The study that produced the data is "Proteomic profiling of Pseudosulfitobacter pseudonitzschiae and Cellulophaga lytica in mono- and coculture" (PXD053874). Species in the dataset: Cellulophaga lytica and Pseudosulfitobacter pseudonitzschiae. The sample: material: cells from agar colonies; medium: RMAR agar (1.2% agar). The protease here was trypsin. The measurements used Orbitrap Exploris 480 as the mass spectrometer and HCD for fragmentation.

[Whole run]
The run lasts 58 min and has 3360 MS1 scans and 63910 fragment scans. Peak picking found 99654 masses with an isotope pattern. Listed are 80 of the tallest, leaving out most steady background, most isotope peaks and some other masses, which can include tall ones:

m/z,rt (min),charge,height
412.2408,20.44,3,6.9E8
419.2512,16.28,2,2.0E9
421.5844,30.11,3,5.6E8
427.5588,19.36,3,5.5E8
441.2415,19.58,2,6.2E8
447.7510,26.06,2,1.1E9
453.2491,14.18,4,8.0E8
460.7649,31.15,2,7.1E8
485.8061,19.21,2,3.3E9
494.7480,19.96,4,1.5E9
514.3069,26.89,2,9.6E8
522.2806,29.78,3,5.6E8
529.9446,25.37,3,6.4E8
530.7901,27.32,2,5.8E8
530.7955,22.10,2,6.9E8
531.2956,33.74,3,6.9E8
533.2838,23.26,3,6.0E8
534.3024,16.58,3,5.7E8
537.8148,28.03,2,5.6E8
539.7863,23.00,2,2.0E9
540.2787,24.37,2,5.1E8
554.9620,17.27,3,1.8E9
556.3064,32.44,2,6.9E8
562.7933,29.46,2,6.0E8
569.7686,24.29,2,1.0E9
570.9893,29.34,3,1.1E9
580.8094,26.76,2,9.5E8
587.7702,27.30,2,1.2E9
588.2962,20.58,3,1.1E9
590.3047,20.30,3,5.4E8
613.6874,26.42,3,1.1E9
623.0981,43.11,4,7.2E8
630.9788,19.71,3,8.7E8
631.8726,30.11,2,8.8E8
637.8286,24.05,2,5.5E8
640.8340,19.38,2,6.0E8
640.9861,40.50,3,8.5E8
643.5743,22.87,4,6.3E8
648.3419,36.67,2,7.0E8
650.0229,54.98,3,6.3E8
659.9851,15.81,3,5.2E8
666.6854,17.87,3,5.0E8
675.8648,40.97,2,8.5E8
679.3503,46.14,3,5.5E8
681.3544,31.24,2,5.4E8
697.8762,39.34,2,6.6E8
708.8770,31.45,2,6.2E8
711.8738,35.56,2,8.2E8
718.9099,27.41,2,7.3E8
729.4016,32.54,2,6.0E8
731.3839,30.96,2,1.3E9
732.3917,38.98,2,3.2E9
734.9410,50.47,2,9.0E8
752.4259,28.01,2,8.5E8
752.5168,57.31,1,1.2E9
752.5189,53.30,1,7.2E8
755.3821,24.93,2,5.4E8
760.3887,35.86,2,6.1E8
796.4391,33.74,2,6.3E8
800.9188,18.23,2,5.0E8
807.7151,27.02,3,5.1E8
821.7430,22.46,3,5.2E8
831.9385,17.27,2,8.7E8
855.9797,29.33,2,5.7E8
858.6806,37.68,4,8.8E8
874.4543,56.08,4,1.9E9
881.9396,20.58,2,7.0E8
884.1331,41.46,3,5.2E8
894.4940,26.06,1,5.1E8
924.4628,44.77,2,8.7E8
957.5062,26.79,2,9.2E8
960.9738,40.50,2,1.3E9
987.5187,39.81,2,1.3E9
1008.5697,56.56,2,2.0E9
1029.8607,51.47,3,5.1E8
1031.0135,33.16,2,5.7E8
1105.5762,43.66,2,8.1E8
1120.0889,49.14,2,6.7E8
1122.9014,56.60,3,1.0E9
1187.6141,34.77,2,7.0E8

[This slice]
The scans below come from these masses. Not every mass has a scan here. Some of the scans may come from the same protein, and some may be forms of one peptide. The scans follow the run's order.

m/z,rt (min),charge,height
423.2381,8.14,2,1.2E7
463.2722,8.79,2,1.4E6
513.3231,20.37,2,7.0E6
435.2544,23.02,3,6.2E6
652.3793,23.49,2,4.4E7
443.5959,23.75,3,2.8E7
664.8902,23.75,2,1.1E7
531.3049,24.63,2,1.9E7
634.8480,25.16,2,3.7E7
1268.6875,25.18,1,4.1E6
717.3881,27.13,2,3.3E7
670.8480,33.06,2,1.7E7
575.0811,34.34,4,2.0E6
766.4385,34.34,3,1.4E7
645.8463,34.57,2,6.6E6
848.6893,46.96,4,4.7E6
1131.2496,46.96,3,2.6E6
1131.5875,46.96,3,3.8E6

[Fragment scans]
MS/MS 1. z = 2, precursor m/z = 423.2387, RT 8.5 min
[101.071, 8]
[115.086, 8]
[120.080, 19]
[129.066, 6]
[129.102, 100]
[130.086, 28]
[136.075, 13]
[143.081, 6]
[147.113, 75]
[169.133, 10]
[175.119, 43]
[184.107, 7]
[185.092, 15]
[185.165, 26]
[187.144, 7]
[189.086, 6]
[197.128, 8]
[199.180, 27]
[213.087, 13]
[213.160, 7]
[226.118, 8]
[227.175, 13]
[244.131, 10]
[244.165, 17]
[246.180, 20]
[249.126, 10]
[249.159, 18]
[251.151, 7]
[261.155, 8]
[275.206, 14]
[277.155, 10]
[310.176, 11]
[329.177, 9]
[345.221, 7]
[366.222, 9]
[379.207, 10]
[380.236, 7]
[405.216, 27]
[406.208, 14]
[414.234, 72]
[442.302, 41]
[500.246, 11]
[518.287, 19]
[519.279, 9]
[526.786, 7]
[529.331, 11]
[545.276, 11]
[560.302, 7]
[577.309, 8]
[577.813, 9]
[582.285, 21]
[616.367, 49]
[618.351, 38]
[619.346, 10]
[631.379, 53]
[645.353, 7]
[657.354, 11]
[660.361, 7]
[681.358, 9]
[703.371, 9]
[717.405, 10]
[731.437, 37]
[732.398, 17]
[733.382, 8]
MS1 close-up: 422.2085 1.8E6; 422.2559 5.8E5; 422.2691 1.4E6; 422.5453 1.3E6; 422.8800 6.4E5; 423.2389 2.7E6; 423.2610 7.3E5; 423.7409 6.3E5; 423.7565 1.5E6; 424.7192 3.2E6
Best candidate: QTSSPVVK (prob. 90%)
Assignments:
- y1, 147.113
- y2, 246.180
- y4, 442.302
- y5, 529.331
- y6, 616.367
- y7, 717.405
- y1-H2O, 129.102
- y1-NH3, 130.086
- b2-NH3, 213.087
- b6-H2O, 582.285
- b7-H2O, 681.358
- a1, 101.071
- parent-H2O++, 414.234

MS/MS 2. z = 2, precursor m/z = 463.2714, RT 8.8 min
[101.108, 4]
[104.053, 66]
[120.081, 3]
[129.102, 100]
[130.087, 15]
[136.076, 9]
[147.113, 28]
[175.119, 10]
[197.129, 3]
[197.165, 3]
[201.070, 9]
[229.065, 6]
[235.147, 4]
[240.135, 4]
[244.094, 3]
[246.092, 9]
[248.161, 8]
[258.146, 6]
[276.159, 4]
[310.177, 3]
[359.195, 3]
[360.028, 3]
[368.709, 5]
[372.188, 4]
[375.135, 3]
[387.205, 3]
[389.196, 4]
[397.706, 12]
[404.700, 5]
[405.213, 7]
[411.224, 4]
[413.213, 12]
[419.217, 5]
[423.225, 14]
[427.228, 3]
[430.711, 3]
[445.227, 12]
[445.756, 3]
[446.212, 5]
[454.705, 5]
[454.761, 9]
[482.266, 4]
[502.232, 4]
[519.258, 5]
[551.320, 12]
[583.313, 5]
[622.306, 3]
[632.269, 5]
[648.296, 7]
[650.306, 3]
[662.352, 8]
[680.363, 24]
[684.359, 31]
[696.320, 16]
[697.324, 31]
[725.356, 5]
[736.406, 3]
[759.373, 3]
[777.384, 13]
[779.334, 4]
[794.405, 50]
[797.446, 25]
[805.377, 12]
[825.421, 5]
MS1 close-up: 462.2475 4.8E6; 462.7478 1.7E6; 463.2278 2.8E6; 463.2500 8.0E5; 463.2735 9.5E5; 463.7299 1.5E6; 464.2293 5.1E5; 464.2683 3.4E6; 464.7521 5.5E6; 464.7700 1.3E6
Best candidate: KLTTATYK (prob. 99%)
Assignments:
- y1, 147.113
- y2, 310.177
- y3, 411.224
- y4, 482.266
- y5, 583.313
- y6, 684.359
- y7, 797.446
- y1-H2O, 129.102
- y1-NH3, 130.087
- a1, 101.108
- parent-NH3++, 454.761
- Y immonium, 136.076
Probably mixed in: MNEKFEK [z=2] - b2 246.092, y2 276.159, b3 375.135, y3 423.225, y4 551.320, y5 680.363, y6 794.405

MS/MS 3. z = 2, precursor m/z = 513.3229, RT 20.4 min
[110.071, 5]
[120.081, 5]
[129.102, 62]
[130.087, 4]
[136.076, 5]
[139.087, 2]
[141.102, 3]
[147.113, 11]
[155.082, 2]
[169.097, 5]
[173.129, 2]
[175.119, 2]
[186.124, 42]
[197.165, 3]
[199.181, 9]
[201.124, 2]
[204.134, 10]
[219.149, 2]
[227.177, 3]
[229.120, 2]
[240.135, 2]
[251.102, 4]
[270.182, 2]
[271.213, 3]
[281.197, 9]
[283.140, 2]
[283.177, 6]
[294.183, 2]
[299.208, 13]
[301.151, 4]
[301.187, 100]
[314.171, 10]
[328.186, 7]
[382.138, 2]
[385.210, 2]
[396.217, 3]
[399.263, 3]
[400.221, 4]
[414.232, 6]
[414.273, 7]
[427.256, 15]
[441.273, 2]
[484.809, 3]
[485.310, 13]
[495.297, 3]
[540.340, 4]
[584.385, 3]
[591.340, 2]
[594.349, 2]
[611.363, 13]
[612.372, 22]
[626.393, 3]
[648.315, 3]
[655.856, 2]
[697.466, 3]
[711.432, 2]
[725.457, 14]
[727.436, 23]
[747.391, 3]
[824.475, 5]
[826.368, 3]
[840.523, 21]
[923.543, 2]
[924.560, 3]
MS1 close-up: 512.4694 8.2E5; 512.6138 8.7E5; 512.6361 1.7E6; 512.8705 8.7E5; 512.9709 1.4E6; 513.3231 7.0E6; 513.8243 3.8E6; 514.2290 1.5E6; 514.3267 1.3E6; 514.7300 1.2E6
Best candidate: GKIDVVIPGK (prob. 99%)
Assignments:
- y1, 147.113
- y2, 204.134
- y3, 301.187
- y4, 414.273
- y7, 727.436
- y8, 840.523
- y9++, 484.809
- b2, 186.124
- b3, 299.208
- b4, 414.232
- b6, 612.372
- b7, 725.457
- y1-H2O, 129.102
- y1-NH3, 130.087
- y3-H2O, 283.177
- b2-NH3, 169.097
- b3-H2O, 281.197
- b5-H2O, 495.297
- a3, 271.213
- internal PG, 155.082
- internal ID-CO, 201.124
- internal ID, 229.120
- internal DVV, 314.171
- internal IDV, 328.186
- internal IDVV, 427.256

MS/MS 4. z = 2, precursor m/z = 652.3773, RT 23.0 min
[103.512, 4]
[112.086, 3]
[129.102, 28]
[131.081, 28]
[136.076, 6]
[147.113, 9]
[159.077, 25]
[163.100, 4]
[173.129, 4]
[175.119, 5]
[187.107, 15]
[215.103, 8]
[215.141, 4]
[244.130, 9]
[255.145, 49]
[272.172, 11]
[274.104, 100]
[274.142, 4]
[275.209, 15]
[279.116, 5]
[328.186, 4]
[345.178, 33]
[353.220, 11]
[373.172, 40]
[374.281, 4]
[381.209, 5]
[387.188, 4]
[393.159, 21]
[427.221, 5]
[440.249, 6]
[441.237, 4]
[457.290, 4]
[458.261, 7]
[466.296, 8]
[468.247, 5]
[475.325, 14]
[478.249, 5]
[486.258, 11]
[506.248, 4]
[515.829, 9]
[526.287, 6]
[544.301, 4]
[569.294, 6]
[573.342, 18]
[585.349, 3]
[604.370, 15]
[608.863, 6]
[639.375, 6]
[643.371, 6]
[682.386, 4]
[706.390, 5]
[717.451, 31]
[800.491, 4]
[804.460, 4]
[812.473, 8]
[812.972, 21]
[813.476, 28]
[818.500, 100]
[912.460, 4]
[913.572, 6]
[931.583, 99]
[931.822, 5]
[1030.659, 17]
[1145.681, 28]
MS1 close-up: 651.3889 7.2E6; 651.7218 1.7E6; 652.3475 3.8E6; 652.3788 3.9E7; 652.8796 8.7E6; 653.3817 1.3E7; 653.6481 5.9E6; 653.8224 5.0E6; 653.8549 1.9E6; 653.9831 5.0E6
Best candidate: SADVLTLETVKK (prob. 99%)
Assignments:
- y1, 147.113
- y2, 275.209
- y3, 374.281
- y4, 475.325
- y5, 604.370
- y6, 717.451
- y7, 818.500
- y8, 931.583
- y8++, 466.296
- y9, 1030.659
- y9++, 515.829
- y10, 1145.681
- y10++, 573.342
- y11++, 608.863
- b2, 159.077
- b3, 274.104
- b4, 373.172
- b5, 486.258
- y1-H2O, 129.102
- y7-H2O, 800.491
- y8-H2O, 913.572
- y8-H2O++, 457.290
- b5-H2O, 468.247
- b6-H2O, 569.294
- b9-H2O, 912.460
- a2, 131.081
- a4, 345.178
- a5, 458.261
- parent-H2O++, 643.371
- internal DV-CO, 187.107
- internal DV, 215.103
- internal LT, 215.141
- internal DVL, 328.186

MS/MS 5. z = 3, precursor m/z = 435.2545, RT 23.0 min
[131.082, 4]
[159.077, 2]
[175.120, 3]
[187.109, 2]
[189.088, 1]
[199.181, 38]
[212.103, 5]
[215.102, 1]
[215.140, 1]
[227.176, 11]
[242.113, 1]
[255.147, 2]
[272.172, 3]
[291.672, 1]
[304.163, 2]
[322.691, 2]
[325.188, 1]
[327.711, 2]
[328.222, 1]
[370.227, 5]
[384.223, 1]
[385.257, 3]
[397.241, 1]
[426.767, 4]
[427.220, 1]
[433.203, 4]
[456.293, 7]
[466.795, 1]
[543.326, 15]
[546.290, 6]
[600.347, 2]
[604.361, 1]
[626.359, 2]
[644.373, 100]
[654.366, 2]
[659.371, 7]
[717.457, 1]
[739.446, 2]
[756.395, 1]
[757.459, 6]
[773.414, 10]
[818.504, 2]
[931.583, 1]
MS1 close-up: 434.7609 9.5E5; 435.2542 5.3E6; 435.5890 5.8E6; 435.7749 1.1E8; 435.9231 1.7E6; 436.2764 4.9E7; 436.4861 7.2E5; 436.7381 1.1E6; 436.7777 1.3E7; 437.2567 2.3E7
The same neutral mass as scan 4, at another charge and at about the same time. The peaks in common include scan 4's b2, y5, y6, y7 and y8.
Best candidate: SADVLTLETVKK (prob. 90%)
Assignments:
- y5, 604.361
- y6, 717.457
- y7, 818.504
- y8, 931.583
- b2, 159.077
- y11-NH3++, 600.347
- a2, 131.082
Probably mixed in: LITSALPR [z=2] - y1 175.120, b2 227.176, y2 272.172, b3 328.222, y3 385.257, y4 456.293, y5 543.326, y6 644.373, y7 757.459

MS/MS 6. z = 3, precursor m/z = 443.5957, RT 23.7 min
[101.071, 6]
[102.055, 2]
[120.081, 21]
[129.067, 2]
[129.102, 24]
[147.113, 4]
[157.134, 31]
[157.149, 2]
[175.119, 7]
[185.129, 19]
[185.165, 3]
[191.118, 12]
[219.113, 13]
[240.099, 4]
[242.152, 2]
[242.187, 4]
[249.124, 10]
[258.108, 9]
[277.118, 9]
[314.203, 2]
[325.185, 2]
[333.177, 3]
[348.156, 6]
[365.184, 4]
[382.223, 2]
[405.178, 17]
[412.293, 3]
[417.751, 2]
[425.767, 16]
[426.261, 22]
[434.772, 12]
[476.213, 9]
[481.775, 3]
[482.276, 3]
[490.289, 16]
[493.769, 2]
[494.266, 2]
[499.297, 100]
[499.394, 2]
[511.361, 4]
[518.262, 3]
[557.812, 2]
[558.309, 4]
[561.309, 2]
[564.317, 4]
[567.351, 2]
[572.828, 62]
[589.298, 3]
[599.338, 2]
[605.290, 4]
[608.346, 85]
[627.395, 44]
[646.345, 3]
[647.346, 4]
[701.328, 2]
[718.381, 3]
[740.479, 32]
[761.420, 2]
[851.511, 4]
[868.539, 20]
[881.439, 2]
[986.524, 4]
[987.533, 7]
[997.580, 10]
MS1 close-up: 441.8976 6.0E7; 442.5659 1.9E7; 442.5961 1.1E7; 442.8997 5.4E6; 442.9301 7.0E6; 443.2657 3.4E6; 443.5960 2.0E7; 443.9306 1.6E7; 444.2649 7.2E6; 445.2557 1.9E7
Best candidate: IAFEQIKPQVR (prob. 99%)
Assignments:
- y1, 175.119
- y4, 499.297
- y5, 627.395
- y5++, 314.203
- y6, 740.479
- y7, 868.539
- y7++, 434.772
- y8, 997.580
- y9++, 572.828
- y9+++, 382.223
- y10++, 608.346
- b2, 185.129
- b5, 589.298
- y4-NH3, 482.276
- y7-NH3, 851.511
- y7-NH3++, 426.261
- y8-H2O++, 490.289
- y9-NH3++, 564.317
- y10-H2O++, 599.338
- a2, 157.134
- internal AF-CO, 191.118
- internal AF, 219.113
- internal EQ-H2O, 240.099
- internal QI, 242.152
- internal IK, 242.187
- internal FE-CO, 249.124
- internal EQ, 258.108
- internal FE, 277.118
- internal PQV, 325.185
- internal AFE, 348.156
- internal FEQ, 405.178
- internal AFEQ, 476.213
- internal FEQI, 518.262
- Q immonium, 101.071
- E immonium, 102.055
- F immonium, 120.081

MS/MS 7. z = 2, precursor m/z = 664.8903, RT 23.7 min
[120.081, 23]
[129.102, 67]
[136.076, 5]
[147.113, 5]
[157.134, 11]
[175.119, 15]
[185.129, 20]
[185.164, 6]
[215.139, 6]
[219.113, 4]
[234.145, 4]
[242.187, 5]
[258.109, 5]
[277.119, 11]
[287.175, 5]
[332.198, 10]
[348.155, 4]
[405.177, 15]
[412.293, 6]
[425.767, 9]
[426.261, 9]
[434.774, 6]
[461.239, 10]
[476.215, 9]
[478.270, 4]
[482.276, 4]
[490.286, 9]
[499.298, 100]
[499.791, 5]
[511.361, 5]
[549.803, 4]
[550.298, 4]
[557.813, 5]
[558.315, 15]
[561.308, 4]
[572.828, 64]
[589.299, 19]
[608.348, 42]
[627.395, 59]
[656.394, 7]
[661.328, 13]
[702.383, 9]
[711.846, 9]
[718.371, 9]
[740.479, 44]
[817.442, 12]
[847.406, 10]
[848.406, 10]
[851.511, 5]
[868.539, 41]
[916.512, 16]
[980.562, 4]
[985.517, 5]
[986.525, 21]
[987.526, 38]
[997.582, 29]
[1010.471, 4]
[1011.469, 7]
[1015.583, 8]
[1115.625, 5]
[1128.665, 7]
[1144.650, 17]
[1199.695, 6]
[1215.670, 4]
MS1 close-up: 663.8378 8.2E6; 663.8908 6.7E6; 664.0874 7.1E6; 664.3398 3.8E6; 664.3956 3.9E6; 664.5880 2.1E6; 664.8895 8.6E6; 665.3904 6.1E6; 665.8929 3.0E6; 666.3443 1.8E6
Same neutral mass as scan 6, in a different charge state and at about the same time. The peaks in common include that scan's y4, y5, y6, y7, y7++, y8, y9++ and y10++.
Best candidate: IAFEQIKPQVR (prob. 99%)
Assignments:
- y1, 175.119
- y4, 499.298
- y5, 627.395
- y6, 740.479
- y7, 868.539
- y7++, 434.774
- y8, 997.582
- y9, 1144.650
- y9++, 572.828
- y10++, 608.348
- b2, 185.129
- b3, 332.198
- b4, 461.239
- b5, 589.299
- b6, 702.383
- y4-NH3, 482.276
- y7-NH3, 851.511
- y7-NH3++, 426.261
- y8-NH3, 980.562
- y8-H2O++, 490.286
- a2, 157.134
- a5, 561.308
- internal AF, 219.113
- internal IK, 242.187
- internal EQ, 258.109
- internal FE, 277.119
- internal AFE, 348.155
- internal FEQ, 405.177
- internal AFEQ, 476.215
- F immonium, 120.081
Probably mixed in: KALVVVLDNAASK [z=2] - y1 147.113, y2 234.145, b4 412.293, b5 511.361, y7 718.371, y8 817.442, y9 916.512, y10 1015.583, y11 1128.665, y12 1199.695

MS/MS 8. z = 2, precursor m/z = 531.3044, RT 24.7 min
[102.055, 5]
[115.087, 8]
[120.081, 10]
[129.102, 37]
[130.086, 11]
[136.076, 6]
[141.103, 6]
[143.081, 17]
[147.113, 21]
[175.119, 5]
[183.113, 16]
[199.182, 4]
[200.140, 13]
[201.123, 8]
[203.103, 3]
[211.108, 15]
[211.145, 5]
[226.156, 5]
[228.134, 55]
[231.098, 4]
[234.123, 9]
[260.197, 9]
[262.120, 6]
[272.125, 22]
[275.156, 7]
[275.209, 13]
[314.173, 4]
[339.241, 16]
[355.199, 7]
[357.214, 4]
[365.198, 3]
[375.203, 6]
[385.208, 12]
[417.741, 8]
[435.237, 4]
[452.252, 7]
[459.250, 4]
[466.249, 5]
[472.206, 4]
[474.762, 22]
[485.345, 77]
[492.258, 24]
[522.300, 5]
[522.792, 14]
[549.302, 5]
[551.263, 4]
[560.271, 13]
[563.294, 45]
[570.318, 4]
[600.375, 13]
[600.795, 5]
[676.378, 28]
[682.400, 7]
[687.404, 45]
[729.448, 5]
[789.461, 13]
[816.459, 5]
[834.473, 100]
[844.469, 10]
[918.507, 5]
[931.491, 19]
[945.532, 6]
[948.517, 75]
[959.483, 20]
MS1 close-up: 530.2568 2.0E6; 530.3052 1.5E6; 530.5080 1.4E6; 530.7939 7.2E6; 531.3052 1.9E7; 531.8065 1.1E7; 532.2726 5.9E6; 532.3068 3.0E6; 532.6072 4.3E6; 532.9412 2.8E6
Best candidate: INFSDPLKK (prob. 99%)
Assignments:
- y1, 147.113
- y2, 275.209
- y4, 485.345
- y5, 600.375
- y6, 687.404
- y7, 834.473
- y7++, 417.741
- y8, 948.517
- y8++, 474.762
- b2, 228.134
- b3, 375.203
- y1-H2O, 129.102
- y1-NH3, 130.086
- y7-H2O, 816.459
- y8-NH3, 931.491
- y8-NH3++, 466.249
- b2-NH3, 211.108
- a2, 200.140
- parent-H2O++, 522.300
- parent-NH3++, 522.792
- internal PL, 211.145
- internal NF-CO, 234.123
- internal NF, 262.120
- internal PLK, 339.241
- F immonium, 120.081
Probably mixed in: AAELIAGPYR [z=2] - b2 143.081, y1 175.119, b3 272.125, b4 385.208, y3 435.237, y4 492.258, y5 563.294, y6 676.378, y7 789.461, y8 918.507

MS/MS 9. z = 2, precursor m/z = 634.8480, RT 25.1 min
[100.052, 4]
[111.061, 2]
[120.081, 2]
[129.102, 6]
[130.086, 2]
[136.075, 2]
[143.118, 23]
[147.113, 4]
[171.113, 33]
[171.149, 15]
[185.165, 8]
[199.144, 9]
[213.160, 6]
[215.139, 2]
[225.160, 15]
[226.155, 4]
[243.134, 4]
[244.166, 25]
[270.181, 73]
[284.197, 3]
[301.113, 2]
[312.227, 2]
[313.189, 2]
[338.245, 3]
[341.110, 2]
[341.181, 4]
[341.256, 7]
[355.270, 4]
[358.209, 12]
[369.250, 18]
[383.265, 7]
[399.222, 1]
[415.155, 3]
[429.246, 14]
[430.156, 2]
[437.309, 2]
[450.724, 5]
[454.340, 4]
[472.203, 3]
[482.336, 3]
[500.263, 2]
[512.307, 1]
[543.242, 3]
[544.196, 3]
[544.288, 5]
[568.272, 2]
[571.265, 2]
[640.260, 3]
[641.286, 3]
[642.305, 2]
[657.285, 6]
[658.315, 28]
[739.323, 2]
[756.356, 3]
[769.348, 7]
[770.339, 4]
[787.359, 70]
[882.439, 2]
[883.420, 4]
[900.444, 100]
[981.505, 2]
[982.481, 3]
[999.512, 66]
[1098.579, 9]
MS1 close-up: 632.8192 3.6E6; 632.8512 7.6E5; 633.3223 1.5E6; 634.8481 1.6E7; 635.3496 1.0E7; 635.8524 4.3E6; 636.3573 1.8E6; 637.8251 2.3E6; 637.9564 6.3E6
Best candidate: GLVVLENDANPK (prob. 99%)
Assignments:
- y1, 147.113
- y2, 244.166
- y3, 358.209
- y4, 429.246
- y6, 658.315
- y7, 787.359
- y8, 900.444
- y8++, 450.724
- y9, 999.512
- y9++, 500.263
- y10, 1098.579
- b2, 171.113
- b3, 270.181
- b4, 369.250
- b5, 482.336
- y1-H2O, 129.102
- y1-NH3, 130.086
- y2-H2O, 226.155
- y3-NH3, 341.181
- y6-NH3, 641.286
- y7-H2O, 769.348
- y7-NH3, 770.339
- y8-H2O, 882.439
- y8-NH3, 883.420
- y9-H2O, 981.505
- y9-NH3, 982.481
- a2, 143.118
- a4, 341.256
- a5, 454.340
- internal VV-CO, 171.149
- internal LV-CO, 185.165
- internal VV, 199.144
- internal LV, 213.160
- internal LE-CO, 215.139
- internal LE, 243.134
- internal NDA, 301.113
- internal LVV, 312.227
- internal NDAN, 415.155
- internal ENDA, 430.156
- internal LEND, 472.203

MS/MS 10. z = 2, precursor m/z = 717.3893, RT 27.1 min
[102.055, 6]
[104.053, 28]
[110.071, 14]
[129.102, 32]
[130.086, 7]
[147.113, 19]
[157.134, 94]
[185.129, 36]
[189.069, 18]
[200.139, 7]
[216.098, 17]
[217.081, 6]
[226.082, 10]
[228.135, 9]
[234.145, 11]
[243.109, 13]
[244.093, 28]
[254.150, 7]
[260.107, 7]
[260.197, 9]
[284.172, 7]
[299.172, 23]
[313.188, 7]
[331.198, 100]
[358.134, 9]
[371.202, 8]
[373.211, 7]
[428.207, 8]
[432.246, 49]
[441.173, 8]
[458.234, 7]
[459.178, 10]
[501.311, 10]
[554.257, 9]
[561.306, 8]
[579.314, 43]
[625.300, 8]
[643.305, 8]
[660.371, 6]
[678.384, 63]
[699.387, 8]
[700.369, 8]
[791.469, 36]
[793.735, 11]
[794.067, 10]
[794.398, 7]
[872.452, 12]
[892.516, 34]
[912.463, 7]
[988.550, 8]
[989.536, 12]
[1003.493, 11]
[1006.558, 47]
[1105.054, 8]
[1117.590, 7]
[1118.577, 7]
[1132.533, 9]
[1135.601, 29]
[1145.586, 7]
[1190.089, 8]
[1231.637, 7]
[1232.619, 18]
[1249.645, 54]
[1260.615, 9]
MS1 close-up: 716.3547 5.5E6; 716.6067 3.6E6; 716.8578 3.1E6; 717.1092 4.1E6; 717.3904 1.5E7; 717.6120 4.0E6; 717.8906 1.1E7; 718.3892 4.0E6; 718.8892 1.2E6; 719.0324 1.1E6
Best candidate: AINENTIVFTPSK (prob. 99%)
Assignments:
- y1, 147.113
- y2, 234.145
- y3, 331.198
- y4, 432.246
- y5, 579.314
- y6, 678.384
- y7, 791.469
- y8, 892.516
- y9, 1006.558
- y10, 1135.601
- y11, 1249.645
- b2, 185.129
- b3, 299.172
- b6, 643.305
- y1-H2O, 129.102
- y1-NH3, 130.086
- y3-H2O, 313.188
- y5-H2O, 561.306
- y6-H2O, 660.371
- y9-H2O, 988.550
- y9-NH3, 989.536
- y10-H2O, 1117.590
- y10-NH3, 1118.577
- y11-H2O, 1231.637
- y11-NH3, 1232.619
- b6-H2O, 625.300
- a2, 157.134
- internal IN-CO, 200.139
- internal NT, 216.098
- internal NE-H2O, 226.082
- internal IN, 228.135
- internal NE, 244.093
- internal NEN, 358.134
- E immonium, 102.055

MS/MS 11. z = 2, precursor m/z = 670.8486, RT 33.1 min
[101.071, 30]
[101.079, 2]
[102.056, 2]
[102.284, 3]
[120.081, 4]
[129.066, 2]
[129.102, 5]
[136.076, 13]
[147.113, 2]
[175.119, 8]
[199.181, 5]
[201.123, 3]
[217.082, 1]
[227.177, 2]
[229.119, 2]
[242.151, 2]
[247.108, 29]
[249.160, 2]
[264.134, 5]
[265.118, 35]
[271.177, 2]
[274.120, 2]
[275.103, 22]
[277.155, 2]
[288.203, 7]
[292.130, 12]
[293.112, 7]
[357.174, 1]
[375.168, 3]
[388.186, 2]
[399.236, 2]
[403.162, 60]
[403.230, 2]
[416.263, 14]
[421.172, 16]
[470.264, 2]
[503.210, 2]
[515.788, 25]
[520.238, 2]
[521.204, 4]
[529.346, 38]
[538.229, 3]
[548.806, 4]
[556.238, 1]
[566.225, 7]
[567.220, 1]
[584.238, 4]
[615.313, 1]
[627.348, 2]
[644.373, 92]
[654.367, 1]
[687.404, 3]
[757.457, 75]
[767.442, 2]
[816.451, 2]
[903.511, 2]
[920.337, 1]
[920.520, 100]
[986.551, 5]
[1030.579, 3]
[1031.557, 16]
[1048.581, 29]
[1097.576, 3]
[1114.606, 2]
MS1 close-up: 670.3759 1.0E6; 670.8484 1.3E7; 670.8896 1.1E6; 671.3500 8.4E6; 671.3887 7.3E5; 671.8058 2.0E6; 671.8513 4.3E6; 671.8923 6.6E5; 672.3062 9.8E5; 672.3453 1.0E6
Best candidate: EYQYIDLQLR (prob. 99%)
Assignments:
- y1, 175.119
- y2, 288.203
- y3, 416.263
- y4, 529.346
- y5, 644.373
- y6, 757.457
- y7, 920.520
- y8, 1048.581
- b2, 293.112
- b3, 421.172
- b4, 584.238
- y2-NH3, 271.177
- y3-NH3, 399.236
- y5-NH3, 627.348
- y8-NH3, 1031.557
- y8-H2O++, 515.788
- b2-H2O, 275.103
- b3-H2O, 403.162
- b4-H2O, 566.225
- a1, 102.056
- a2, 265.118
- a4, 556.238
- internal ID-CO, 201.123
- internal ID, 229.119
- internal LQ, 242.151
- internal YI-CO, 249.160
- internal YQ-CO, 264.134
- internal YI, 277.155
- internal YQ, 292.130
- internal DLQ, 357.174
- internal IDLQ, 470.264
- internal QYID, 520.238
- Q immonium, 101.071
- Y immonium, 136.076
Probably mixed in: ILQGLEALEVQK [z=2] - y1 147.113, b2 227.177, y6 687.404, y7 816.451, y9 986.551, y10 1114.606

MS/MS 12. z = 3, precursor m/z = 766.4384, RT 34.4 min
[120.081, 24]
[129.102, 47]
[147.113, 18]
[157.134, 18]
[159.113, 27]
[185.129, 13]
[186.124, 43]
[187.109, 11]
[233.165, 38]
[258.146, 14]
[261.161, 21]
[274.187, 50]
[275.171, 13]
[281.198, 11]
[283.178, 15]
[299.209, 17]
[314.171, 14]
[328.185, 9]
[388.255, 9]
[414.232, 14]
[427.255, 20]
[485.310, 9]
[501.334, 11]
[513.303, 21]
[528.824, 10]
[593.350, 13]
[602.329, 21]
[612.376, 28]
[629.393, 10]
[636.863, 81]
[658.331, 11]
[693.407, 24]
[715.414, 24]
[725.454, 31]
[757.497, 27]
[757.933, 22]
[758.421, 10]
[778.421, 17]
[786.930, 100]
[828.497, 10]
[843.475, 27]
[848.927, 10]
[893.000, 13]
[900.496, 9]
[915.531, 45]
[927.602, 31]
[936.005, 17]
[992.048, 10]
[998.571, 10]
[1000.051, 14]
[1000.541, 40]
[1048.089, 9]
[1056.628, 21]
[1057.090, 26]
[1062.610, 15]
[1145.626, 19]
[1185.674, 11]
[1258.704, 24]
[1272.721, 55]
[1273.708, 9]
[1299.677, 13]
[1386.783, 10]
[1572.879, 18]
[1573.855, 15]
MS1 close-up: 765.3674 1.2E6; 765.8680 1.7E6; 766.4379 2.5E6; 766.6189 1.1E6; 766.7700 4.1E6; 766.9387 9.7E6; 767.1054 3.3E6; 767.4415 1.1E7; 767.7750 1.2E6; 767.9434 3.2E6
Relative to scan 3, this peptide measures about 1271.66 Da heavier. The peaks in common include scan 3's b2, b3, b4, b6 and b7. Shifted by that mass: that scan's y3 to 1572.879 (y14 here).
Best candidate: GKIDVVIPGKNNFSILNVDVR (prob. 99%)
Assignments:
- y2, 274.187
- y5, 602.329
- y6, 715.414
- y7, 828.497
- y8, 915.531
- y9, 1062.610
- y14, 1572.879
- y14++, 786.930
- y15++, 843.475
- y16++, 893.000
- y18++, 1000.051
- b2, 186.124
- b3, 299.209
- b4, 414.232
- b5, 513.303
- b6, 612.376
- b7, 725.454
- y14-NH3++, 778.421
- y19-NH3++, 1048.089
- b3-H2O, 281.198
- a5, 485.310
- internal PGK, 283.178
- internal DVV, 314.171
- internal IDV, 328.185
- internal IDVV, 427.255
- internal PGKNNF, 658.331
- F immonium, 120.081
Probably mixed in: FLSEEGIKQLLQK [z=2] - y1 147.113, b2 261.161, y2 275.171, y3 388.255, y6 757.497, y8 927.602, b10 1145.626, b11 1258.704, y11 1272.721

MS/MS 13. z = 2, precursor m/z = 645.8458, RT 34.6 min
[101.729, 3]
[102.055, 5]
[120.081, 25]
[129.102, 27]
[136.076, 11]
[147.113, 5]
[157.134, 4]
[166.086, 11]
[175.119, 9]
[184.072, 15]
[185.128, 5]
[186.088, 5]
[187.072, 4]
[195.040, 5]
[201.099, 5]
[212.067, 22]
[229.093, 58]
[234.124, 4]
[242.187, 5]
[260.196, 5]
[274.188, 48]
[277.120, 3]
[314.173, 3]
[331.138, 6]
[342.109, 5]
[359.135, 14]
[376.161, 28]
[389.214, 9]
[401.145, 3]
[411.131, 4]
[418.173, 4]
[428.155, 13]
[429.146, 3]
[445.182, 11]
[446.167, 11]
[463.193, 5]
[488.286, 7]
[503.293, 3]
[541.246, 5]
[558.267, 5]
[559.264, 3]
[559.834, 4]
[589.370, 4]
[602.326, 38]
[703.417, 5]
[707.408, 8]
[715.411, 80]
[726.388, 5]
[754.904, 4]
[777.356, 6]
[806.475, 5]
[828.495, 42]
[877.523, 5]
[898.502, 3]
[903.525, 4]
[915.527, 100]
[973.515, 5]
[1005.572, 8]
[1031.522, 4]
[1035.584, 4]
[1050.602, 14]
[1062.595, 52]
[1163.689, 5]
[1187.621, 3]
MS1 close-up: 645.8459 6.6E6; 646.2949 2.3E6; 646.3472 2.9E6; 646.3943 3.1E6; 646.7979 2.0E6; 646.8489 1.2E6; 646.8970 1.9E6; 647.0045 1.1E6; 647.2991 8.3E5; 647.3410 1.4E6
Compared with scan 12, this peptide measures about 1006.62 Da lighter. The peaks in common include that scan's y2, y5, y6, y7, y8 and y9.
Best candidate: NNFSILNVDVR (prob. 99%)
Assignments:
- y1, 175.119
- y2, 274.188
- y3, 389.214
- y4, 488.286
- y5, 602.326
- y6, 715.411
- y7, 828.495
- y8, 915.527
- y9, 1062.595
- b2, 229.093
- b3, 376.161
- b4, 463.193
- y8-NH3, 898.502
- b2-NH3, 212.067
- b3-NH3, 359.135
- b4-H2O, 445.182
- b4-NH3, 446.167
- b5-H2O, 558.267
- a2, 201.099
- internal VDV, 314.173
- F immonium, 120.081
Probably mixed in: KIFSLNPFVVK [z=2] - y1 147.113, b2 242.187, b5 589.370, b6 703.417, y8 903.525, y9 1050.602, y10 1163.689

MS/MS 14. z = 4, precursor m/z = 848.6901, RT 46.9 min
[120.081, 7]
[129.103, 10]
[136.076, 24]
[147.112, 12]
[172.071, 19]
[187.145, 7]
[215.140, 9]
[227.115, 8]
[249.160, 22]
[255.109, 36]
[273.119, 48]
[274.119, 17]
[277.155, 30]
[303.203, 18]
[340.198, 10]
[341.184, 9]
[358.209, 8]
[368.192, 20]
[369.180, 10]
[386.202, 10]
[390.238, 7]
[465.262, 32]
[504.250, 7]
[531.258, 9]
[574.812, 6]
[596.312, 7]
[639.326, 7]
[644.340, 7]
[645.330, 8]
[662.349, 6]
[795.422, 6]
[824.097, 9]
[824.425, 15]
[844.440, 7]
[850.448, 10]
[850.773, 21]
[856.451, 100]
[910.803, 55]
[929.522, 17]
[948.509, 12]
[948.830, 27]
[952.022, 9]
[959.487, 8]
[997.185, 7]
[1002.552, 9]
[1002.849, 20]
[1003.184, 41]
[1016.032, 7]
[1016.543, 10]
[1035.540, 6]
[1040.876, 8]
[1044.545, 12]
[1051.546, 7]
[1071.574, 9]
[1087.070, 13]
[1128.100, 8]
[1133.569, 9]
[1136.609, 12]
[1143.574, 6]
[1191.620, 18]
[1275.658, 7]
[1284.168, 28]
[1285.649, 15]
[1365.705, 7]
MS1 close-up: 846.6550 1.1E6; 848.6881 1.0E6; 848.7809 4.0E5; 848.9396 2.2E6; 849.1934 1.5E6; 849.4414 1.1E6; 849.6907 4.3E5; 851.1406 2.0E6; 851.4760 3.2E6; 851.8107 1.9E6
Best candidate: GNTLYLYPSQNHTGSLLLEVFDGIQRGDGVK (prob. 99%)
Assignments:
- y1, 147.112
- y3, 303.203
- y9, 929.522
- y9++, 465.262
- y10, 1044.545
- y11, 1191.620
- y11++, 596.312
- y18++, 952.022
- y19++, 1002.552
- y21++, 1128.100
- y23+++, 824.097
- y24++, 1284.168
- y24+++, 856.451
- y25++, 1365.705
- y25+++, 910.803
- y26+++, 948.509
- y27+++, 1002.849
- b2, 172.071
- b3, 273.119
- b4, 386.202
- b6, 662.349
- b19++, 1051.546
- y1-H2O, 129.103
- y24-NH3++, 1275.658
- b3-H2O, 255.109
- b4-H2O, 368.192
- b4-NH3, 369.180
- b5-H2O, 531.258
- b6-H2O, 644.340
- b6-NH3, 645.330
- a4, 358.209
- parent-NH3++++, 844.440
- internal TL-CO, 187.145
- internal TL, 215.140
- internal LY-CO, 249.160
- internal LY, 277.155
- internal LYL, 390.238
- F immonium, 120.081
- Y immonium, 136.076
- y23+++ isotope, 824.425
- y27+++ isotope, 1003.184

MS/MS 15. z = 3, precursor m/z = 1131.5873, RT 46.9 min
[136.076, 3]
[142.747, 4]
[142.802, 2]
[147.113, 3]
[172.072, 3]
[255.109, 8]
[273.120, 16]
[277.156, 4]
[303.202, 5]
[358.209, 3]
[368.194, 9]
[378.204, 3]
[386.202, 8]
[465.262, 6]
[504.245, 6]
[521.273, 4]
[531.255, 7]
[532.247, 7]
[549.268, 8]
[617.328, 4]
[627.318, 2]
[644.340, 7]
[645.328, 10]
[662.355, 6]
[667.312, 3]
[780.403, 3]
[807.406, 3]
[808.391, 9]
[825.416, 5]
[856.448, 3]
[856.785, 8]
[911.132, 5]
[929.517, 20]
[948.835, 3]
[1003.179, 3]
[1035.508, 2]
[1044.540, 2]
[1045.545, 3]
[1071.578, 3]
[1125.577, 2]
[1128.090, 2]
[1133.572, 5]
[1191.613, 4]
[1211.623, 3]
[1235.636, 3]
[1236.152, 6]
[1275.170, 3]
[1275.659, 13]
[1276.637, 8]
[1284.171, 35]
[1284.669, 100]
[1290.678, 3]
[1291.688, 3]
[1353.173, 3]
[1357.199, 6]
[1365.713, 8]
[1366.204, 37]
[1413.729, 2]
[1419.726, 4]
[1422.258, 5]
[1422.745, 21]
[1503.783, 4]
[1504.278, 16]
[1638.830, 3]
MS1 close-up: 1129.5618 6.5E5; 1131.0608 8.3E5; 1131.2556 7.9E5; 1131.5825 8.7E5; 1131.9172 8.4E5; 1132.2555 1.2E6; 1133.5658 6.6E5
Best candidate: GNTLYLYPSQNHTGSLLLEVFDGIQRGDGVK as its M+1 isotope (prob. 95%)
Assignments:
- y1, 147.113
- y3, 303.202
- y9, 929.517
- y9++, 465.262
- y10, 1044.540
- y11, 1191.613
- y12, 1290.678
- y13, 1419.726
- y21++, 1128.090
- y23++, 1235.636
- y24++, 1284.171
- y25++, 1365.713
- y26++, 1422.258
- y27++, 1503.783
- b2, 172.072
- b3, 273.120
- b4, 386.202
- b5, 549.268
- b6, 662.355
- b7, 825.416
- y24-H2O++, 1275.170
- y24-NH3++, 1275.659
- y25-NH3++, 1357.199
- y26-NH3++, 1413.729
- b3-H2O, 255.109
- b4-H2O, 368.194
- b5-H2O, 531.255
- b5-NH3, 532.247
- b6-H2O, 644.340
- b6-NH3, 645.328
- b7-H2O, 807.406
- b7-NH3, 808.391
- a4, 358.209
- a5, 521.273
- parent-NH3+++, 1125.577
- internal LY, 277.156
- internal TLY, 378.204
- Y immonium, 136.076
- y10 isotope, 1045.545
- y24++ isotope, 1284.669
- y12 isotope, 1291.688
- y25++ isotope, 1366.204
- y27++ isotope, 1504.278

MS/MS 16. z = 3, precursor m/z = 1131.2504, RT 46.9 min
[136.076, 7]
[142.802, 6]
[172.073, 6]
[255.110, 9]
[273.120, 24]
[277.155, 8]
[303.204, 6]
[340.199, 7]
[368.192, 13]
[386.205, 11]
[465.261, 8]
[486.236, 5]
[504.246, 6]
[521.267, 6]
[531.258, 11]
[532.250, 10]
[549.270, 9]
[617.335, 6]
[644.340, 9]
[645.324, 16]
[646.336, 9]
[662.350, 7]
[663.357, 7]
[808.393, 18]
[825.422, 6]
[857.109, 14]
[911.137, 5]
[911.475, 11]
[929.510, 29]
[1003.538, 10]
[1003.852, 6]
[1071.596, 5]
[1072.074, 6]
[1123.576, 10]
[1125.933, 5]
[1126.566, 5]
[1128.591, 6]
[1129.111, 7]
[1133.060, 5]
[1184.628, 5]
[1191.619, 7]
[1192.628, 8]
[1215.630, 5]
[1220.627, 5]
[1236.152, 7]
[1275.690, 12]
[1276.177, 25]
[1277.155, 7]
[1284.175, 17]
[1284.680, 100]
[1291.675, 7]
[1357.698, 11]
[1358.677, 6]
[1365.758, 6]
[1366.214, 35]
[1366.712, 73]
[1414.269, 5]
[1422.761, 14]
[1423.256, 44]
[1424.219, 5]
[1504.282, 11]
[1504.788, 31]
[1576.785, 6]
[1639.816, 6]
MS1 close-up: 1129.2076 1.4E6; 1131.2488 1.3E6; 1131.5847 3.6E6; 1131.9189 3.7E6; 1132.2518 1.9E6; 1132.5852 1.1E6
The same neutral mass as scan 14, at another charge and at about the same time. Shared peaks include scan 14's b3, b4, b6, y3, y9, y9++, y11 and y24++.
Best candidate: GNTLYLYPSQNHTGSLLLEVFDGIQRGDGVK (prob. 90%)
Assignments:
- y3, 303.204
- y9, 929.510
- y9++, 465.261
- y11, 1191.619
- y24++, 1284.175
- b2, 172.073
- b3, 273.120
- b4, 386.205
- b5, 549.270
- b6, 662.350
- b7, 825.422
- b3-H2O, 255.110
- b4-H2O, 368.192
- b5-H2O, 531.258
- b5-NH3, 532.250
- b6-H2O, 644.340
- b6-NH3, 645.324
- b7-NH3, 808.393
- Y immonium, 136.076
- y11 isotope, 1192.628

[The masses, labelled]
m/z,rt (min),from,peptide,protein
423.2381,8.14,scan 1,QTSSPVVK,Alpha-2-macroglobulin domain protein (F0RFK4)
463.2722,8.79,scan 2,KLTTATYK,Alpha-2-macroglobulin domain protein (F0RFK4)
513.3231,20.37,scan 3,GKIDVVIPGK,Alpha-2-macroglobulin domain protein (F0RFK4)
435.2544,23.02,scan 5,SADVLTLETVKK,Alpha-2-macroglobulin domain protein (F0RFK4)
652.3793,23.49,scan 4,SADVLTLETVKK,Alpha-2-macroglobulin domain protein (F0RFK4)
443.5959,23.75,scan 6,IAFEQIKPQVR,Alpha-2-macroglobulin domain protein (F0RFK4)
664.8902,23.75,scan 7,IAFEQIKPQVR,Alpha-2-macroglobulin domain protein (F0RFK4)
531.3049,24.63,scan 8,INFSDPLKK,Alpha-2-macroglobulin domain protein (F0RFK4)
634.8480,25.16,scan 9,GLVVLENDANPK,Alpha-2-macroglobulin domain protein (F0RFK4)
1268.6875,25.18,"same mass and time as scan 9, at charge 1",GLVVLENDANPK,Alpha-2-macroglobulin domain protein (F0RFK4)
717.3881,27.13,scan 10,AINENTIVFTPSK,Alpha-2-macroglobulin domain protein (F0RFK4)
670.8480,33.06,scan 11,EYQYIDLQLR,Alpha-2-macroglobulin domain protein (F0RFK4)
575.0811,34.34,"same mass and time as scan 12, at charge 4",GKIDVVIPGKNNFSILNVDVR,Alpha-2-macroglobulin domain protein (F0RFK4)
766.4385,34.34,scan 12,GKIDVVIPGKNNFSILNVDVR,Alpha-2-macroglobulin domain protein (F0RFK4)
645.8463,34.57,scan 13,NNFSILNVDVR,Alpha-2-macroglobulin domain protein (F0RFK4)
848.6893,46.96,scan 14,GNTLYLYPSQNHTGSLLLEVFDGIQRGDGVK,Alpha-2-macroglobulin domain protein (F0RFK4)
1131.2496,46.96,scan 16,GNTLYLYPSQNHTGSLLLEVFDGIQRGDGVK,Alpha-2-macroglobulin domain protein (F0RFK4)
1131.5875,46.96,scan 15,GNTLYLYPSQNHTGSLLLEVFDGIQRGDGVK as its M+1 isotope,Alpha-2-macroglobulin domain protein (F0RFK4)

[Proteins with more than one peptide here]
- Scans 1, 2, 3, 4, 5, 6, 7, 8, 9, 10, 11, 12, 13, 14, 15 and 16: 12 peptides of Alpha-2-macroglobulin domain protein (Celly_1124, F0RFK4). These scans cover residues 85-97, 149-177, 226-263, 269-280, 285-315 and 324-334 of its 1836 residues.